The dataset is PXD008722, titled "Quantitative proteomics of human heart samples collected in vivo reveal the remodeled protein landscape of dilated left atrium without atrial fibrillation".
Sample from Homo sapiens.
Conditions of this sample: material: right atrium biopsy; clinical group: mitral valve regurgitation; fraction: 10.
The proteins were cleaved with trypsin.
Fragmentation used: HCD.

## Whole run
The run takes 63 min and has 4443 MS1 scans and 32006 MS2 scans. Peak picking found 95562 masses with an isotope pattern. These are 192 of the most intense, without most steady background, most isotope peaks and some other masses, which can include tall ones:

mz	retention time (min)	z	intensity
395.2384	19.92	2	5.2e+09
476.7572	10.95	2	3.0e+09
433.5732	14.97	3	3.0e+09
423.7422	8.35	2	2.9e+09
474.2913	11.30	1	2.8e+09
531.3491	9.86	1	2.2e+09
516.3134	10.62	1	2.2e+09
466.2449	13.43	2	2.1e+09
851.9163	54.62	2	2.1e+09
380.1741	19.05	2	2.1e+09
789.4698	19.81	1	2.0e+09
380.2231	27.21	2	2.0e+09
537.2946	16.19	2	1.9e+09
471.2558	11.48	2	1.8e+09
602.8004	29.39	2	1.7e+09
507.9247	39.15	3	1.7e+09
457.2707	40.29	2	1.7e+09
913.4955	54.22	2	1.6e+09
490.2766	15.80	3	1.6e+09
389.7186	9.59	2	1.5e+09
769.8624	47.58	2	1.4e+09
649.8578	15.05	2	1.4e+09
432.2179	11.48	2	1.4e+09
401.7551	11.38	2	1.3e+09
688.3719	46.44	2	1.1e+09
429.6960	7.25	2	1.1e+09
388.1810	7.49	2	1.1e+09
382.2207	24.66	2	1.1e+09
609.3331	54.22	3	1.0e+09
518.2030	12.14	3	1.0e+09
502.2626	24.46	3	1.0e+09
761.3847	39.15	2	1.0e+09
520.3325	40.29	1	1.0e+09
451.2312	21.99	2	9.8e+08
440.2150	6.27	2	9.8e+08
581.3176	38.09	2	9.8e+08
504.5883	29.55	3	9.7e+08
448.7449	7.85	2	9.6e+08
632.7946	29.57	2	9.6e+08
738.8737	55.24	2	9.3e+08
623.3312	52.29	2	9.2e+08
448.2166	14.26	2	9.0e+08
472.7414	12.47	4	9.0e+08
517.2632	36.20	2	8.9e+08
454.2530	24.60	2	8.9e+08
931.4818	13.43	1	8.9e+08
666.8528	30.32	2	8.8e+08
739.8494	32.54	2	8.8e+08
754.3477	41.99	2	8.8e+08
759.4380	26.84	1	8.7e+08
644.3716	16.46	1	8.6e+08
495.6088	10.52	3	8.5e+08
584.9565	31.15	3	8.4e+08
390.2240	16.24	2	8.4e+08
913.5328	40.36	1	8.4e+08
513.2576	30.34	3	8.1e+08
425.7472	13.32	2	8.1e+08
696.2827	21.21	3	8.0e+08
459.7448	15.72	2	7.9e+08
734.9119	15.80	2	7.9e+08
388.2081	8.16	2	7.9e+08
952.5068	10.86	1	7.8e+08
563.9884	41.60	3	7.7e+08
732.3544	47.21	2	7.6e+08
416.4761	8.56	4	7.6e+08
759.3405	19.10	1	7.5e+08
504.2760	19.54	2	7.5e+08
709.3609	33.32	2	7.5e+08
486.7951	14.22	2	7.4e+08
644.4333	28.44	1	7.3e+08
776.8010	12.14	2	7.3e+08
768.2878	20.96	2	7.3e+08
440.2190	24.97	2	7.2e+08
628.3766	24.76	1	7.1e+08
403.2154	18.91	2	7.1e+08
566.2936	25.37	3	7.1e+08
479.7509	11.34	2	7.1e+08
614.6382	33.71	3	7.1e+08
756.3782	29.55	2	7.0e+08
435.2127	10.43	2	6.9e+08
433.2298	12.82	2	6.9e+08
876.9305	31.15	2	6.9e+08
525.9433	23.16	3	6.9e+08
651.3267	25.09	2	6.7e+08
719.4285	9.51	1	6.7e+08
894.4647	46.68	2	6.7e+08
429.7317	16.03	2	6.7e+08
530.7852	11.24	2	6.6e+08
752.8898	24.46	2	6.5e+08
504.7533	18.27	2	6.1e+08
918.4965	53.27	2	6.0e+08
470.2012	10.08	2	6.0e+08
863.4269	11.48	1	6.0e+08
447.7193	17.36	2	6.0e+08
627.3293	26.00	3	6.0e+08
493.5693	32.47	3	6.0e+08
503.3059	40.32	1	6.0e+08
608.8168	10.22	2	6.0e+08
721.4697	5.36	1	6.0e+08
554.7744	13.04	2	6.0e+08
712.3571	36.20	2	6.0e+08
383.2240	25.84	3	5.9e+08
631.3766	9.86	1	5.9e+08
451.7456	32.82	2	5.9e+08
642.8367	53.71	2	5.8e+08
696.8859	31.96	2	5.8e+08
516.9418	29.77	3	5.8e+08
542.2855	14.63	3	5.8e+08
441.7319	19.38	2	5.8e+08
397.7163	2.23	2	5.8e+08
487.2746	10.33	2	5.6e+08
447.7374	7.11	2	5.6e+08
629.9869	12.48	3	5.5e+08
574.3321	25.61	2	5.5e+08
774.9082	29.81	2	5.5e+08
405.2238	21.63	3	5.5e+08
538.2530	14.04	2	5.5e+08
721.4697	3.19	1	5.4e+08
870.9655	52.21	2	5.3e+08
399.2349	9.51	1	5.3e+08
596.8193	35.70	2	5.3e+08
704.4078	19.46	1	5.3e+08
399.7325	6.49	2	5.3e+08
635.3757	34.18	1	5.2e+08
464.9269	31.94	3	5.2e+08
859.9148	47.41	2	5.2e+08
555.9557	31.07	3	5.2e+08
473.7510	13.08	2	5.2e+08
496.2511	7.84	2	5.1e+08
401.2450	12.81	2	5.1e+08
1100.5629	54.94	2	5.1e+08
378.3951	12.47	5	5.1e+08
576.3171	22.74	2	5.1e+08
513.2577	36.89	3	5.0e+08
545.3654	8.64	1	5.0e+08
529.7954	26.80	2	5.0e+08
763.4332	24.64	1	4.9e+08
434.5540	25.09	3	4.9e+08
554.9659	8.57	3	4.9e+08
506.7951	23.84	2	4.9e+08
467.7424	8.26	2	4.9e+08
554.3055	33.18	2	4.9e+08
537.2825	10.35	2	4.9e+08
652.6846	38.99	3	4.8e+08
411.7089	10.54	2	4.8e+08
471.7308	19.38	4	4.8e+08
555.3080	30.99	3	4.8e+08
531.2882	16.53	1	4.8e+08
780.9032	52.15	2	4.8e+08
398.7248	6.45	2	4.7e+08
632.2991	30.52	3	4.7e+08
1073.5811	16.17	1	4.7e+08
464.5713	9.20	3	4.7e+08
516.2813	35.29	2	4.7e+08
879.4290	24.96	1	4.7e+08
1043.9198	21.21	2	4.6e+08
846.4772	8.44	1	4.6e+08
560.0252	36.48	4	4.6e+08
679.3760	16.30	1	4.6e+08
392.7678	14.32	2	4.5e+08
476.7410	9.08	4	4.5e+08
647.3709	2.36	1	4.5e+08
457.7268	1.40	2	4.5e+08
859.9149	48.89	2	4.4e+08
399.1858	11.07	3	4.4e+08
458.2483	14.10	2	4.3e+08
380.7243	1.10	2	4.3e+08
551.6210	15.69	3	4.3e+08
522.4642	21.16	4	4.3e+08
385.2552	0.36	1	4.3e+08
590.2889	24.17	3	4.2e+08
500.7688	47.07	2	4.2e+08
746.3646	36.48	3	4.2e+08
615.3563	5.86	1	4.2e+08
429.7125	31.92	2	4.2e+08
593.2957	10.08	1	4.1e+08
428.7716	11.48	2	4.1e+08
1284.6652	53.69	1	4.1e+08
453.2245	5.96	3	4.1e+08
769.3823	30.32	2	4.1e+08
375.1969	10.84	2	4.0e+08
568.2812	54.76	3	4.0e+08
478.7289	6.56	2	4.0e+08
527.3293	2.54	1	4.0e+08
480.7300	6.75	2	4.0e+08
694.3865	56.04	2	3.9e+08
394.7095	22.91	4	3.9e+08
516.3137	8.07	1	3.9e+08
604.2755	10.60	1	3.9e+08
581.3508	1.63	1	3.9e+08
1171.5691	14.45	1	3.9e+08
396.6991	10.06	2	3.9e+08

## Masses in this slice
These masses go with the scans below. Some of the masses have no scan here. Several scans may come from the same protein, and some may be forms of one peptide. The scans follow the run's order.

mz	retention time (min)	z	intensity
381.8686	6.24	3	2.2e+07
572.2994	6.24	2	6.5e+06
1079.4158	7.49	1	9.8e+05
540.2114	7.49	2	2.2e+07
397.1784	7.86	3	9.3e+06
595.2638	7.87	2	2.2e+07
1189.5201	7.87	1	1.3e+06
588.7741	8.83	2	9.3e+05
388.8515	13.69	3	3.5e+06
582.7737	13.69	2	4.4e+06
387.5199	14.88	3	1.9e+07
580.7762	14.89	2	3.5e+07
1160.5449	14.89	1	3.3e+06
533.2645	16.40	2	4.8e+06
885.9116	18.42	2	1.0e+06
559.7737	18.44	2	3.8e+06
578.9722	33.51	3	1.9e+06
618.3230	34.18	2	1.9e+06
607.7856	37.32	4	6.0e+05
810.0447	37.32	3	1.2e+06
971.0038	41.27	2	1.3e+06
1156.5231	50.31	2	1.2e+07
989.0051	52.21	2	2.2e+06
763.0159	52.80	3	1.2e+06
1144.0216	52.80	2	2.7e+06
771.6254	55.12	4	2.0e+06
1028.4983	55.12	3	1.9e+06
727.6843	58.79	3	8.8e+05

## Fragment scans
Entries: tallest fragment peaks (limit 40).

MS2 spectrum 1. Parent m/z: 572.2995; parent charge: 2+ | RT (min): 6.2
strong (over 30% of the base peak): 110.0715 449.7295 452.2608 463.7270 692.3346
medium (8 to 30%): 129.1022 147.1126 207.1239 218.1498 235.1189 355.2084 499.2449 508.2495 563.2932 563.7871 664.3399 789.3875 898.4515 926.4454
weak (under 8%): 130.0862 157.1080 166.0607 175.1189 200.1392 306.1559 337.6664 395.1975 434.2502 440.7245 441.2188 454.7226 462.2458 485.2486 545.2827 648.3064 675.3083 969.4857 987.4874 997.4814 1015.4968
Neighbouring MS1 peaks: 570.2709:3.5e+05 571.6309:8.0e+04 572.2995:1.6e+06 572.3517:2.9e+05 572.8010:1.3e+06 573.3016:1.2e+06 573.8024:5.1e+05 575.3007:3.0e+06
Candidate sequences:
1. RAYATEPHAK	99%
Matched peaks: imm H = 110.0715, y1-H2O+ = 129.1022, y1-NH3+ = 130.0862, y1+ = 147.1126, y2-H2O+ = 200.1392, int(PH-CO) = 207.1239, y2+ = 218.1498, int(PH) = 235.1189, int(PHA) = 306.1559, b6-H2O++ = 337.6664, y3+ = 355.2084, b7++ = 395.1975, y4-H2O+ = 434.2502, y4+ = 452.2608, b8-H2O++ = 454.7226, b4+ = 462.2458, b8++ = 463.7270, b9++ = 499.2449, b5-H2O+ = 545.2827, b5+ = 563.2932, parent-NH3++ = 563.7871, y6-H2O+ = 664.3399, b6-NH3+ = 675.3083, b6+ = 692.3346, b7+ = 789.3875, a8+ = 898.4515, b8+ = 926.4454, y9-H2O+ = 969.4857, y9+ = 987.4874, b9+ = 997.4814

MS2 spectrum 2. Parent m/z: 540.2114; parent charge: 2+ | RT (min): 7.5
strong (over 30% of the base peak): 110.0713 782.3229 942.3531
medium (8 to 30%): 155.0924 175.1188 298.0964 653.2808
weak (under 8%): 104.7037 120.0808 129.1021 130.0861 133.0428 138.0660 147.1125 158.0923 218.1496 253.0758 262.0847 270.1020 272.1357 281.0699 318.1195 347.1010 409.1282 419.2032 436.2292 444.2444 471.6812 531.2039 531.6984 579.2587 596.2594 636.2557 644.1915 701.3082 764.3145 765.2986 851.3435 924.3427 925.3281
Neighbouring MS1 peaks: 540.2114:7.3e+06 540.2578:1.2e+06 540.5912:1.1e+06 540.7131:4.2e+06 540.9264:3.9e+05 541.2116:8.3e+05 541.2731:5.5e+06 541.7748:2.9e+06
Candidate sequences:
1. HC[Carbamidomethyl]EGC[Carbamidomethyl]FNR	99%
Matched peaks: imm H = 110.0713, imm F = 120.0808, imm C(cam) = 133.0428, y1-NH3+ = 158.0923, y1+ = 175.1188, a2+ = 270.1020, y2-NH3+ = 272.1357, b2+ = 298.0964, int(C[Carbamidomethyl]EG) = 347.1010, b3-H2O+ = 409.1282, y3-NH3+ = 419.2032, y3+ = 436.2292, y7++ = 471.6812, parent-H2O++ = 531.2039, parent-NH3++ = 531.6984, y4+ = 596.2594, y5-NH3+ = 636.2557, b5+ = 644.1915, y5+ = 653.2808, y6-H2O+ = 764.3145, y6-NH3+ = 765.2986, y6+ = 782.3229, y7-H2O+ = 924.3427, y7-NH3+ = 925.3281, y7+ = 942.3531

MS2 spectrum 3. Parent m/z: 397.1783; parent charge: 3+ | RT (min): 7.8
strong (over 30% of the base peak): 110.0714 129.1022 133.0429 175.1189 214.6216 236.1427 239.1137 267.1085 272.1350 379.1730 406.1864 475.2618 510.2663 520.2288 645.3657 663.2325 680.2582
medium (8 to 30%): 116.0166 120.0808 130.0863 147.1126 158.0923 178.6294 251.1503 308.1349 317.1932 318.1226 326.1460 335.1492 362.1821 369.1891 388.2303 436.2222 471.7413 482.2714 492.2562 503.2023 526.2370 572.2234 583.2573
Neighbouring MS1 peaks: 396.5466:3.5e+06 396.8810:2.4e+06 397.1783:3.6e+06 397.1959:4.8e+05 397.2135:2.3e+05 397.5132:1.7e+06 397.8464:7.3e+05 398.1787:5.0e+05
Candidate sequences:
1. HTSALC[Carbamidomethyl]NAC[Carbamidomethyl]R	99%
Matched peaks: imm H = 110.0714, imm C(cam) = 133.0429, y1-NH3+ = 158.0923, y1+ = 175.1189, b2+ = 239.1137, b3-H2O+ = 308.1349, y2-NH3+ = 318.1226, b3+ = 326.1460, y2+ = 335.1492, b4-H2O+ = 379.1730, y3+ = 406.1864, a5+ = 482.2714, b5-H2O+ = 492.2562, y4-NH3+ = 503.2023, b5+ = 510.2663, y4+ = 520.2288, y5-NH3+ = 663.2325, y5+ = 680.2582
Another precursor seems to contribute: RRDDGLSAAAR, charge 3, m/z 396.55; its peaks: y3+ = 317.1932, y4+ = 388.2303, y5+ = 475.2618, y7+ = 645.3657

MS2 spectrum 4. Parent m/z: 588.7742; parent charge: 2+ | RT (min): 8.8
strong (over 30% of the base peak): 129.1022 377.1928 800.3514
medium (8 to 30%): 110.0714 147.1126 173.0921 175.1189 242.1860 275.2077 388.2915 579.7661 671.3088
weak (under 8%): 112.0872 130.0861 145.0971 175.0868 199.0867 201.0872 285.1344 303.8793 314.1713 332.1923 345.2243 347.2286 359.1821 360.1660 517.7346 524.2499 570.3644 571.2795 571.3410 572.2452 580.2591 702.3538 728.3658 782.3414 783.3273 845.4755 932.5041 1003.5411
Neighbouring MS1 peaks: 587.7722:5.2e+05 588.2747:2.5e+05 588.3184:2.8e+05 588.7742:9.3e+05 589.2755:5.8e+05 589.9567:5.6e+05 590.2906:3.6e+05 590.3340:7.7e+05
Candidate sequences:
1. ENREVGDW[Oxidation]R	40%
Matched peaks: imm R-NH3 = 112.0872, y1+ = 175.1189, y2-H2O+ = 359.1821, y2-NH3+ = 360.1660, y2+ = 377.1928, y8++ = 524.2499, parent-H2O++ = 579.7661, parent-NH3++ = 580.2591, b7-H2O+ = 782.3414, b7-NH3+ = 783.3273, b7+ = 800.3514

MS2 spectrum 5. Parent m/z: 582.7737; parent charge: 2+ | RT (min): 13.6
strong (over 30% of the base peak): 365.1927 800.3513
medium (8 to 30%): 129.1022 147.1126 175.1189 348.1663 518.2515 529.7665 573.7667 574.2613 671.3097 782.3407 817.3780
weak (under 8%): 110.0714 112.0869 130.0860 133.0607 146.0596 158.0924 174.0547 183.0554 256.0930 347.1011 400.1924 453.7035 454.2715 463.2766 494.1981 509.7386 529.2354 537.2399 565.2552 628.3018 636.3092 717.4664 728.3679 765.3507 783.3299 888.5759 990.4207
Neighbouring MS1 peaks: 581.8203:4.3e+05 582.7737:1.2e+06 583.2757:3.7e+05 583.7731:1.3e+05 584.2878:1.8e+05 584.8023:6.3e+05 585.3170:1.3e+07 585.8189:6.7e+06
Candidate sequences:
1. ENREVGDW[Trp->Kynurenin]R	90%
Matched peaks: imm R-NH3 = 112.0869, y1-NH3+ = 158.0924, y1+ = 175.1189, y2-NH3+ = 348.1663, y2+ = 365.1927, b3+ = 400.1924, y8-NH3++ = 509.7386, y8++ = 518.2515, b4+ = 529.2354, y4+ = 537.2399, parent-H2O++ = 573.7667, parent-NH3++ = 574.2613, b5+ = 628.3018, y5+ = 636.3092, y6+ = 765.3507, b7-H2O+ = 782.3407, b7-NH3+ = 783.3299, b7+ = 800.3513, b8+ = 990.4207

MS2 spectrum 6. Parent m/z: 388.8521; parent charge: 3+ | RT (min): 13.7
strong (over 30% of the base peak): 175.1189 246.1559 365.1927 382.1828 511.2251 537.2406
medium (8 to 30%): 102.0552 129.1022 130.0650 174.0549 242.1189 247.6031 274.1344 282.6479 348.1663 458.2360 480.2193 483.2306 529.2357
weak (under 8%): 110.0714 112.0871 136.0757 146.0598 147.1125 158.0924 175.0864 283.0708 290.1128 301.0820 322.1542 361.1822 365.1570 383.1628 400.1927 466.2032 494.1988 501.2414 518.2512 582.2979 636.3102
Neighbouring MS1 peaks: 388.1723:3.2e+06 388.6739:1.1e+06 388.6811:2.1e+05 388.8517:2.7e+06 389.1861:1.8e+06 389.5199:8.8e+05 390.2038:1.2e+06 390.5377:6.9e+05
The same neutral mass as scan 5, at another charge and at about the same time. Shared peaks include scan 5's b3+, b4+, y1+, y2+, y4+, y5+ and y8++.
Candidate sequences:
1. ENREVGDW[Trp->Kynurenin]R	90%
Matched peaks: a1+ = 102.0552, imm R-NH3 = 112.0871, y1-NH3+ = 158.0924, y1+ = 175.1189, y2-NH3+ = 348.1663, y2+ = 365.1927, b3-H2O+ = 382.1828, b3-NH3+ = 383.1628, b3+ = 400.1927, y3+ = 480.2193, a4+ = 501.2414, b4-H2O+ = 511.2251, y8++ = 518.2512, b4+ = 529.2357, y4+ = 537.2406, y5+ = 636.3102

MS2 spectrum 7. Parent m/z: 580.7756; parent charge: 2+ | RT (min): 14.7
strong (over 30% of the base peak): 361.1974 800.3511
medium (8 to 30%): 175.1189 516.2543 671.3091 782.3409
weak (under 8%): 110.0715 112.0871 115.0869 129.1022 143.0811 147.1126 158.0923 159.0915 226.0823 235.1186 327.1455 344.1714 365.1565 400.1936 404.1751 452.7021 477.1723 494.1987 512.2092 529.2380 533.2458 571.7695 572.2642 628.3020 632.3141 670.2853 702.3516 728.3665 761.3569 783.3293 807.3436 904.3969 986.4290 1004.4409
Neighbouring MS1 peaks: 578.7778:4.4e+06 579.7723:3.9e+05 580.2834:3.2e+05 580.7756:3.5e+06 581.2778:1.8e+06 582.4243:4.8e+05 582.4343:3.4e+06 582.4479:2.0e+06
Against scan 5, this peptide measures about 4.00 Da lighter. Recurring here: scan 5's b3+, b4+, b5+, b7+ and y1+. Shifted by that mass: that scan's b8+ to 986.4290, y2+ to 361.1974, y4+ to 533.2458, y5+ to 632.3141, y6+ to 761.3569.
Candidate sequences:
1. ENREVGDWR	99%
Matched peaks: imm R-NH3 = 112.0871, y1-NH3+ = 158.0923, imm W = 159.0915, y1+ = 175.1189, b2-H2O+ = 226.0823, y2-NH3+ = 344.1714, y2+ = 361.1974, b3+ = 400.1936, b4-NH3+ = 512.2092, y8++ = 516.2543, b4+ = 529.2380, y4+ = 533.2458, parent-H2O++ = 571.7695, parent-NH3++ = 572.2642, b5+ = 628.3020, y5+ = 632.3141, y6+ = 761.3569, b7-H2O+ = 782.3409, b7-NH3+ = 783.3293, b7+ = 800.3511, b8+ = 986.4290

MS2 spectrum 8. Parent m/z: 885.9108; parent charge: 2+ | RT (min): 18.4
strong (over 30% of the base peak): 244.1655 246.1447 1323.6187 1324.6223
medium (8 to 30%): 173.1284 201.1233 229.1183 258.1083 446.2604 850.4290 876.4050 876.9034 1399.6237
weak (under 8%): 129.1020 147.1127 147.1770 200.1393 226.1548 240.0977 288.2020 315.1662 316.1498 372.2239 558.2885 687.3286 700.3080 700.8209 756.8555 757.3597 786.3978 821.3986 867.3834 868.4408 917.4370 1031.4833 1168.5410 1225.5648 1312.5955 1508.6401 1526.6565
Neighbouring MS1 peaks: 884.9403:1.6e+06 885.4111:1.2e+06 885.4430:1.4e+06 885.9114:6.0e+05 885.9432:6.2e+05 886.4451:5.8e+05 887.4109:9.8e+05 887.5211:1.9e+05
Candidate sequences:
1. EQISSGHNMVEGEGAPK picked at isotope +1	99%
Matched peaks: y1-H2O+ = 129.1020, y1+ = 147.1127, y2-H2O+ = 226.1548, b2-H2O+ = 240.0977, y2+ = 244.1655, b2+ = 258.1083, y4+ = 372.2239, y6+ = 558.2885, y7+ = 687.3286, y15++ = 756.8555, y15++ isotope = 757.3597, y8+ = 786.3978, parent-H2O++ = 876.4050, parent-NH3++ = 876.9034, y9+ = 917.4370, y10+ = 1031.4833, y11+ = 1168.5410, y12+ = 1225.5648, y13+ = 1312.5955, y14+ = 1399.6237, b15-H2O+ = 1508.6401, b15+ = 1526.6565

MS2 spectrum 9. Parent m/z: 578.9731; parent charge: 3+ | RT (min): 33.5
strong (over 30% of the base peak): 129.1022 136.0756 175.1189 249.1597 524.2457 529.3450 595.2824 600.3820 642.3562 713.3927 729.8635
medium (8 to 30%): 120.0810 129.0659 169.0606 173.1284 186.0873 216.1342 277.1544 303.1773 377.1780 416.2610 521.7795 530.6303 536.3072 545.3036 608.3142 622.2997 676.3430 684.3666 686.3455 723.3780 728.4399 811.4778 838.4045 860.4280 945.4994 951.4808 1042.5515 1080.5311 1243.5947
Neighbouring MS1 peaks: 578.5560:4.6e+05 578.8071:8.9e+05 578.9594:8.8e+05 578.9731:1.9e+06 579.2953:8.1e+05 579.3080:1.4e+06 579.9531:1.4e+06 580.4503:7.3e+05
Candidate sequences:
1. VRISADAM[Oxidation]M[Oxidation]QALLGAR	99%
Matched peaks: b2-NH3++ = 120.0810, y1+ = 175.1189, y3+ = 303.1773, y4+ = 416.2610, y5+ = 529.3450, y6+ = 600.3820, b6+ = 642.3562, b7+ = 713.3927, y7+ = 728.4399, y8-CH4SO+ = 811.4778, b8+ = 860.4280

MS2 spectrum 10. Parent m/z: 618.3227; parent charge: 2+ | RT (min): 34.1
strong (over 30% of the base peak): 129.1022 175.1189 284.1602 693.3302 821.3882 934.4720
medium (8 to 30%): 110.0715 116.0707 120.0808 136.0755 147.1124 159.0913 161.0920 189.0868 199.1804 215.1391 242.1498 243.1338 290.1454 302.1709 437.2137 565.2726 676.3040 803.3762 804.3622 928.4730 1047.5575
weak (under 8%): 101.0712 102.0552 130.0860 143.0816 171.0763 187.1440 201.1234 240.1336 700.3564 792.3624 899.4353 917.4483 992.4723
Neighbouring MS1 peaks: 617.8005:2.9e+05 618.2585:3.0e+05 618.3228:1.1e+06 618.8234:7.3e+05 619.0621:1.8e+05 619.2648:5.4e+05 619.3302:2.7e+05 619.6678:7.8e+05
Candidate sequences:
1. STILQQQFN[Deamidated]R	99%
Matched peaks: imm Q = 101.0712, imm F = 120.0808, a2+ = 161.0920, b2-H2O+ = 171.0763, y1+ = 175.1189, int(TI-CO) = 187.1440, b2+ = 189.0868, int(TI) = 215.1391, int(LQ) = 242.1498, b3-H2O+ = 284.1602, y2+ = 290.1454, b3+ = 302.1709, y3+ = 437.2137, y4+ = 565.2726, y5-NH3+ = 676.3040, y5+ = 693.3302, y6-NH3+ = 804.3622, y6+ = 821.3882, y7-NH3+ = 917.4483, y7+ = 934.4720, y8+ = 1047.5575

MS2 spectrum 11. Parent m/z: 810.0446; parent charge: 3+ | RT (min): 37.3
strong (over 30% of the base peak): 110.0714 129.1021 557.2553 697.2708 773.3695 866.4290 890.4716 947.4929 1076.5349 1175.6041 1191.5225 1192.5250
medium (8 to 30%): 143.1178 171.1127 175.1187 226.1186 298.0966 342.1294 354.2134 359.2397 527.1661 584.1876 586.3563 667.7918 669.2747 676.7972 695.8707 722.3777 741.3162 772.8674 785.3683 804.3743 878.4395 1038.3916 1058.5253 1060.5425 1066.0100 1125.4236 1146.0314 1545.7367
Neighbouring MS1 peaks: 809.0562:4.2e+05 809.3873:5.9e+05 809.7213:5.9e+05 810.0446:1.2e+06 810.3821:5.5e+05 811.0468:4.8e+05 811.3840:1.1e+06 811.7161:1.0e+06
Candidate sequences:
1. HC[Carbamidomethyl]NN[Deamidated]GIPEDSKVEGPAFTDAIR	85%
2. HC[Carbamidomethyl]N[Deamidated]NGIPEDSKVEGPAFTDAIR	10%
Positional isomers that this scan does not fully resolve.
Matched peaks (best match): imm H = 110.0714, int(GI-CO) = 143.1178, int(GI) = 171.1127, y1+ = 175.1187, int(GPA) = 226.1186, b2+ = 298.0966, int(PED) = 342.1294, y3+ = 359.2397, b4+ = 527.1661, int(PEDSK) = 557.2553, b5+ = 584.1876, b12-H2O++ = 667.7918, a6+ = 669.2747, b12++ = 676.7972, y13++ = 695.8707, b6+ = 697.2708, y6+ = 722.3777, b13++ = 741.3162, parent-NH3+++ = 804.3743, y16++ = 866.4290, y8+ = 890.4716, y9+ = 947.4929, b9+ = 1038.3916, y10-H2O+ = 1058.5253, y20++ = 1066.0100, y10+ = 1076.5349, b10+ = 1125.4236, y21++ = 1146.0314, y11+ = 1175.6041

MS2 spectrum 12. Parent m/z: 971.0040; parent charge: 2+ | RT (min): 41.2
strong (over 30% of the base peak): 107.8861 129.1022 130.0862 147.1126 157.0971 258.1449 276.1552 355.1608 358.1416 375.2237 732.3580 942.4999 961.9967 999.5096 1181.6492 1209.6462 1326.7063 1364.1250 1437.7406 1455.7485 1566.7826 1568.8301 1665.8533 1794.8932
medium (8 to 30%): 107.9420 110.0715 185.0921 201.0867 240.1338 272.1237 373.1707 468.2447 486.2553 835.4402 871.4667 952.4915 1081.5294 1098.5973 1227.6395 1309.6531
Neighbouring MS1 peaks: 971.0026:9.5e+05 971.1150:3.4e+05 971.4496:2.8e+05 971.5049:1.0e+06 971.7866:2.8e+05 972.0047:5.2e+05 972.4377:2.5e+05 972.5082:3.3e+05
Candidate sequences:
1. EAATLEVERPLPMEVEK	99%
Matched peaks: y1-H2O+ = 129.1022, y1-NH3+ = 130.0862, y1+ = 147.1126, b2+ = 201.0867, y2-H2O+ = 258.1449, b3+ = 272.1237, y2+ = 276.1552, b4-H2O+ = 355.1608, int(PME) = 358.1416, b4+ = 373.1707, y3+ = 375.2237, b5-H2O+ = 468.2447, b5+ = 486.2553, y6+ = 732.3580, y14++ = 835.4402, y8+ = 942.4999, parent-H2O++ = 961.9967, b9+ = 999.5096, y9+ = 1098.5973, a11+ = 1181.6492, b11+ = 1209.6462, y10+ = 1227.6395, y11+ = 1326.7063, b13+ = 1437.7406, y12+ = 1455.7485, b14+ = 1566.7826, y13+ = 1568.8301, b15+ = 1665.8533, b16+ = 1794.8932

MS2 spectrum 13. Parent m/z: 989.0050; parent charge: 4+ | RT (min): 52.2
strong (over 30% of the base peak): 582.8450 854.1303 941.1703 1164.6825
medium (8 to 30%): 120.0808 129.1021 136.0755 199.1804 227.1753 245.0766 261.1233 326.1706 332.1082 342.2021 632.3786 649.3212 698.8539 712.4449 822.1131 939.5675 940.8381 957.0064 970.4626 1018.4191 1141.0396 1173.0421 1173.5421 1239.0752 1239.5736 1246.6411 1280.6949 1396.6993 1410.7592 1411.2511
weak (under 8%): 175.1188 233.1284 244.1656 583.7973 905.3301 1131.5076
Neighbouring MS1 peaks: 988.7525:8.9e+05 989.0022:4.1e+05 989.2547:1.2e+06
Candidate sequences:
1. ILDESEDTDLPYPPPQREANIYMVPQNIKPALQR picked at isotope +2	90%
Matched peaks: imm Y = 136.0755, y1+ = 175.1188, a2+ = 199.1804, b2+ = 227.1753, int(PY-CO) = 233.1284, int(DE) = 245.0766, int(PY) = 261.1233, int(DLP) = 326.1706, int(DES) = 332.1082, b3+ = 342.2021, y10++ = 582.8450, y11++ = 632.3786, y6+ = 712.4449, y22+++ = 854.1303, y8+ = 939.5675, y24+++ = 940.8381, y24+++ isotope = 941.1703, b9+ = 1018.4191, b10+ = 1131.5076, b20++ = 1141.0396, y10+ = 1164.6825, y22++ = 1280.6949, y24++ = 1410.7592, y24++ isotope = 1411.2511

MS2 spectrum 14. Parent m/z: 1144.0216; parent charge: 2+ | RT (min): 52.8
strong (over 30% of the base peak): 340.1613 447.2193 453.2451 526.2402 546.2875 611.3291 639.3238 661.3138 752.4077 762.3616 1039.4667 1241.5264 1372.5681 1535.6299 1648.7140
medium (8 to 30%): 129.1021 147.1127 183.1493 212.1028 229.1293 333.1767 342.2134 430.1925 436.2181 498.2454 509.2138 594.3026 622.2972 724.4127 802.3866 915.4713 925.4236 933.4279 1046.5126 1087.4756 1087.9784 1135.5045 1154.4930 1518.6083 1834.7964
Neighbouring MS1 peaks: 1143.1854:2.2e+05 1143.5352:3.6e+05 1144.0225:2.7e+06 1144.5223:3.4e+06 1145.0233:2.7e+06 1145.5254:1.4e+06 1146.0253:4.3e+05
Candidate sequences:
1. LPGGQWIYMSDNYTDVNGEK	99%
Matched peaks: y1-H2O+ = 129.1021, y1+ = 147.1127, a2+ = 183.1493, int(PGG) = 212.1028, y3+ = 333.1767, int(PGGQ) = 340.1613, y4-NH3+ = 430.1925, b5-NH3+ = 436.2181, y4+ = 447.2193, b5+ = 453.2451, int(PGGQW) = 526.2402, y5+ = 546.2875, a6+ = 611.3291, b6-NH3+ = 622.2972, b6+ = 639.3238, y6+ = 661.3138, a7+ = 724.4127, b7+ = 752.4077, y7+ = 762.3616, b8+ = 915.4713, y8+ = 925.4236, y9+ = 1039.4667, b9+ = 1046.5126, y19++ = 1087.4756, y19++ isotope = 1087.9784, parent-NH3++ = 1135.5045, y10+ = 1154.4930, y11+ = 1241.5264, y12+ = 1372.5681, y13-NH3+ = 1518.6083, y13+ = 1535.6299, y14+ = 1648.7140, y15+ = 1834.7964

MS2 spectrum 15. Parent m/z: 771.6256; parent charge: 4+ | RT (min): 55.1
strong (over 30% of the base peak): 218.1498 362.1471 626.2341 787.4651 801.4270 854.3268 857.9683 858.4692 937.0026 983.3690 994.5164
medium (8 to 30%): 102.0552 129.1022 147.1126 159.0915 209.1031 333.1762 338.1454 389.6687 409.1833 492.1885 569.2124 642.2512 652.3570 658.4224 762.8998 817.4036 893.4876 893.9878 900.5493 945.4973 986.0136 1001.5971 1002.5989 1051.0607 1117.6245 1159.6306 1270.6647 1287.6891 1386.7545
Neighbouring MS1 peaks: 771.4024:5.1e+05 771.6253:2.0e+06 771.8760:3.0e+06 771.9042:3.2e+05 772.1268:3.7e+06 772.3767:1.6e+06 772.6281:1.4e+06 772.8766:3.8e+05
Candidate sequences:
1. AHEAC[Carbamidomethyl]GPMEIDSALNTVQTLKNELQDAK	99%
Matched peaks: imm E = 102.0552, y1-H2O+ = 129.1022, y1+ = 147.1126, b2+ = 209.1031, y2+ = 218.1498, y3+ = 333.1762, b3+ = 338.1454, b7++ = 362.1471, b4+ = 409.1833, b9++ = 492.1885, b5+ = 569.2124, b6+ = 626.2341, y14++ = 801.4270, y7+ = 817.4036, b8+ = 854.3268, y15++ = 857.9683, y15++ isotope = 858.4692, y16++ = 893.4876, y16++ isotope = 893.9878, y17++ = 937.0026, y8+ = 945.4973, b9+ = 983.3690, y18++ = 994.5164, y19++ = 1051.0607, y10+ = 1159.6306, y11-NH3+ = 1270.6647, y11+ = 1287.6891, y12+ = 1386.7545

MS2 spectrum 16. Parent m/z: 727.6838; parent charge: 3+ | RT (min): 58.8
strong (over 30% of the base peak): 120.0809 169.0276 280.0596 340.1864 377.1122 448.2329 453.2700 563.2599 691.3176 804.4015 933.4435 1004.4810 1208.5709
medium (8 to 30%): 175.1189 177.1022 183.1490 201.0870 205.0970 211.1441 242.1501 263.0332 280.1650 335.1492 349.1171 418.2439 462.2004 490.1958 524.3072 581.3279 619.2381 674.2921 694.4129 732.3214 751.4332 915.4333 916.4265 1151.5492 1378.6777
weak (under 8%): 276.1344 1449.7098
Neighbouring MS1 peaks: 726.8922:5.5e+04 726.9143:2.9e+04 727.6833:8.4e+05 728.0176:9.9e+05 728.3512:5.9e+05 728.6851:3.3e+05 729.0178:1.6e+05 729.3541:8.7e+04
Candidate sequences:
1. C[Trioxidation]QPLELAGLGFAELQDLC[Carbamidomethyl]R	90%
Matched peaks: imm F = 120.0809, y1+ = 175.1189, int(GF-CO) = 177.1022, int(PL-CO) = 183.1490, int(AE) = 201.0870, int(GF) = 205.0970, int(PL) = 211.1441, int(LQ) = 242.1501, b2-NH3+ = 263.0332, int(GFA) = 276.1344, b2+ = 280.0596, y2+ = 335.1492, int(PLE) = 340.1864, a3+ = 349.1171, b3+ = 377.1122, y3+ = 448.2329, int(PLEL) = 453.2700, a4+ = 462.2004, b4+ = 490.1958, int(PLELA) = 524.3072, y4+ = 563.2599, int(PLELAG) = 581.3279, b5+ = 619.2381, y5-NH3+ = 674.2921, y5+ = 691.3176, b6+ = 732.3214, y6+ = 804.4015, y7-H2O+ = 915.4333, y7-NH3+ = 916.4265, y7+ = 933.4435, y8+ = 1004.4810, y9+ = 1151.5492, y10+ = 1208.5709, y12+ = 1378.6777, y13+ = 1449.7098

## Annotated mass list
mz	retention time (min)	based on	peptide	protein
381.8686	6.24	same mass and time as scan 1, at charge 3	RAYATEPHAK	TNNI3
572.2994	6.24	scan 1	RAYATEPHAK	TNNI3
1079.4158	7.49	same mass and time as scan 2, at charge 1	HC[Carbamidomethyl]EGC[Carbamidomethyl]FNR	FBXO40
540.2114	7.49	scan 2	HC[Carbamidomethyl]EGC[Carbamidomethyl]FNR	FBXO40
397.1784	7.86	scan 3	HTSALC[Carbamidomethyl]NAC[Carbamidomethyl]R	TLN2
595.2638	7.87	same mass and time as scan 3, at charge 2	HTSALC[Carbamidomethyl]NAC[Carbamidomethyl]R	TLN2
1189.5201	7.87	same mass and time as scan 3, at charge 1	HTSALC[Carbamidomethyl]NAC[Carbamidomethyl]R	TLN2
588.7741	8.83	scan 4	ENREVGDW[Oxidation]R (only a guess)	TNNI3, if the peptide is right
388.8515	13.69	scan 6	ENREVGDW[Trp->Kynurenin]R	TNNI3
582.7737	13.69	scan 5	ENREVGDW[Trp->Kynurenin]R	TNNI3
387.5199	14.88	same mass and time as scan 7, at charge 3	ENREVGDWR	TNNI3
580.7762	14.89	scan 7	ENREVGDWR	TNNI3
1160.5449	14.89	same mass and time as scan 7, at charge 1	ENREVGDWR	TNNI3
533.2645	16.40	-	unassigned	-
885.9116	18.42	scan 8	EQISSGHNMVEGEGAPK picked at isotope +1	FBXO40
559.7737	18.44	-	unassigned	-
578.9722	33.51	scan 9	VRISADAM[Oxidation]M[Oxidation]QALLGAR	TNNI3
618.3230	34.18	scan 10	STILQQQFN[Deamidated]R	TLN2
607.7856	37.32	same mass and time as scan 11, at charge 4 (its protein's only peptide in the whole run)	HC[Carbamidomethyl]NN[Deamidated]GIPEDSKVEGPAFTDAIR (site uncertain)	NIBAN2 (rests on one peptide)
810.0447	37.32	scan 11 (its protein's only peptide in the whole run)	HC[Carbamidomethyl]NN[Deamidated]GIPEDSKVEGPAFTDAIR (site uncertain)	NIBAN2 (rests on one peptide)
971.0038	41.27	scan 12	EAATLEVERPLPMEVEK	HDGF
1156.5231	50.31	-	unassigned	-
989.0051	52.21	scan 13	ILDESEDTDLPYPPPQREANIYMVPQNIKPALQR picked at isotope +2	DYSF
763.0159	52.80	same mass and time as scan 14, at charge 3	LPGGQWIYMSDNYTDVNGEK	DYSF
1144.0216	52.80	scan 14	LPGGQWIYMSDNYTDVNGEK	DYSF
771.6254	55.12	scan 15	AHEAC[Carbamidomethyl]GPMEIDSALNTVQTLKNELQDAK	TLN2
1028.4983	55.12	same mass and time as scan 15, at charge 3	AHEAC[Carbamidomethyl]GPMEIDSALNTVQTLKNELQDAK	TLN2
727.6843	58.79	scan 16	C[Trioxidation]QPLELAGLGFAELQDLC[Carbamidomethyl]R	TNNI3

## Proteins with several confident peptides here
- Scans 1, 5, 6, 7, 9 and 16: 4 peptides of Troponin I, cardiac muscle (TNNI3, P19429). These scans cover residues 27-36, 80-98, 147-162 and 184-192 of its 210 residues. Scan 4 may belong here too.
- Scans 2 and 8: 2 peptides of F-box only protein 40 (FBXO40, Q9UH90). These scans cover residues 14-21 and 249-265 of its 709 residues.
- Scans 3, 10 and 15: 3 peptides of Talin-2 (TLN2, Q9Y4G6). These scans cover residues 432-441, 1043-1070 and 1503-1512 of its 2542 residues.
- Scans 13 and 14: 2 peptides of Dysferlin (DYSF, O75923). These scans cover residues 960-979 and 1298-1331 of its 2080 residues.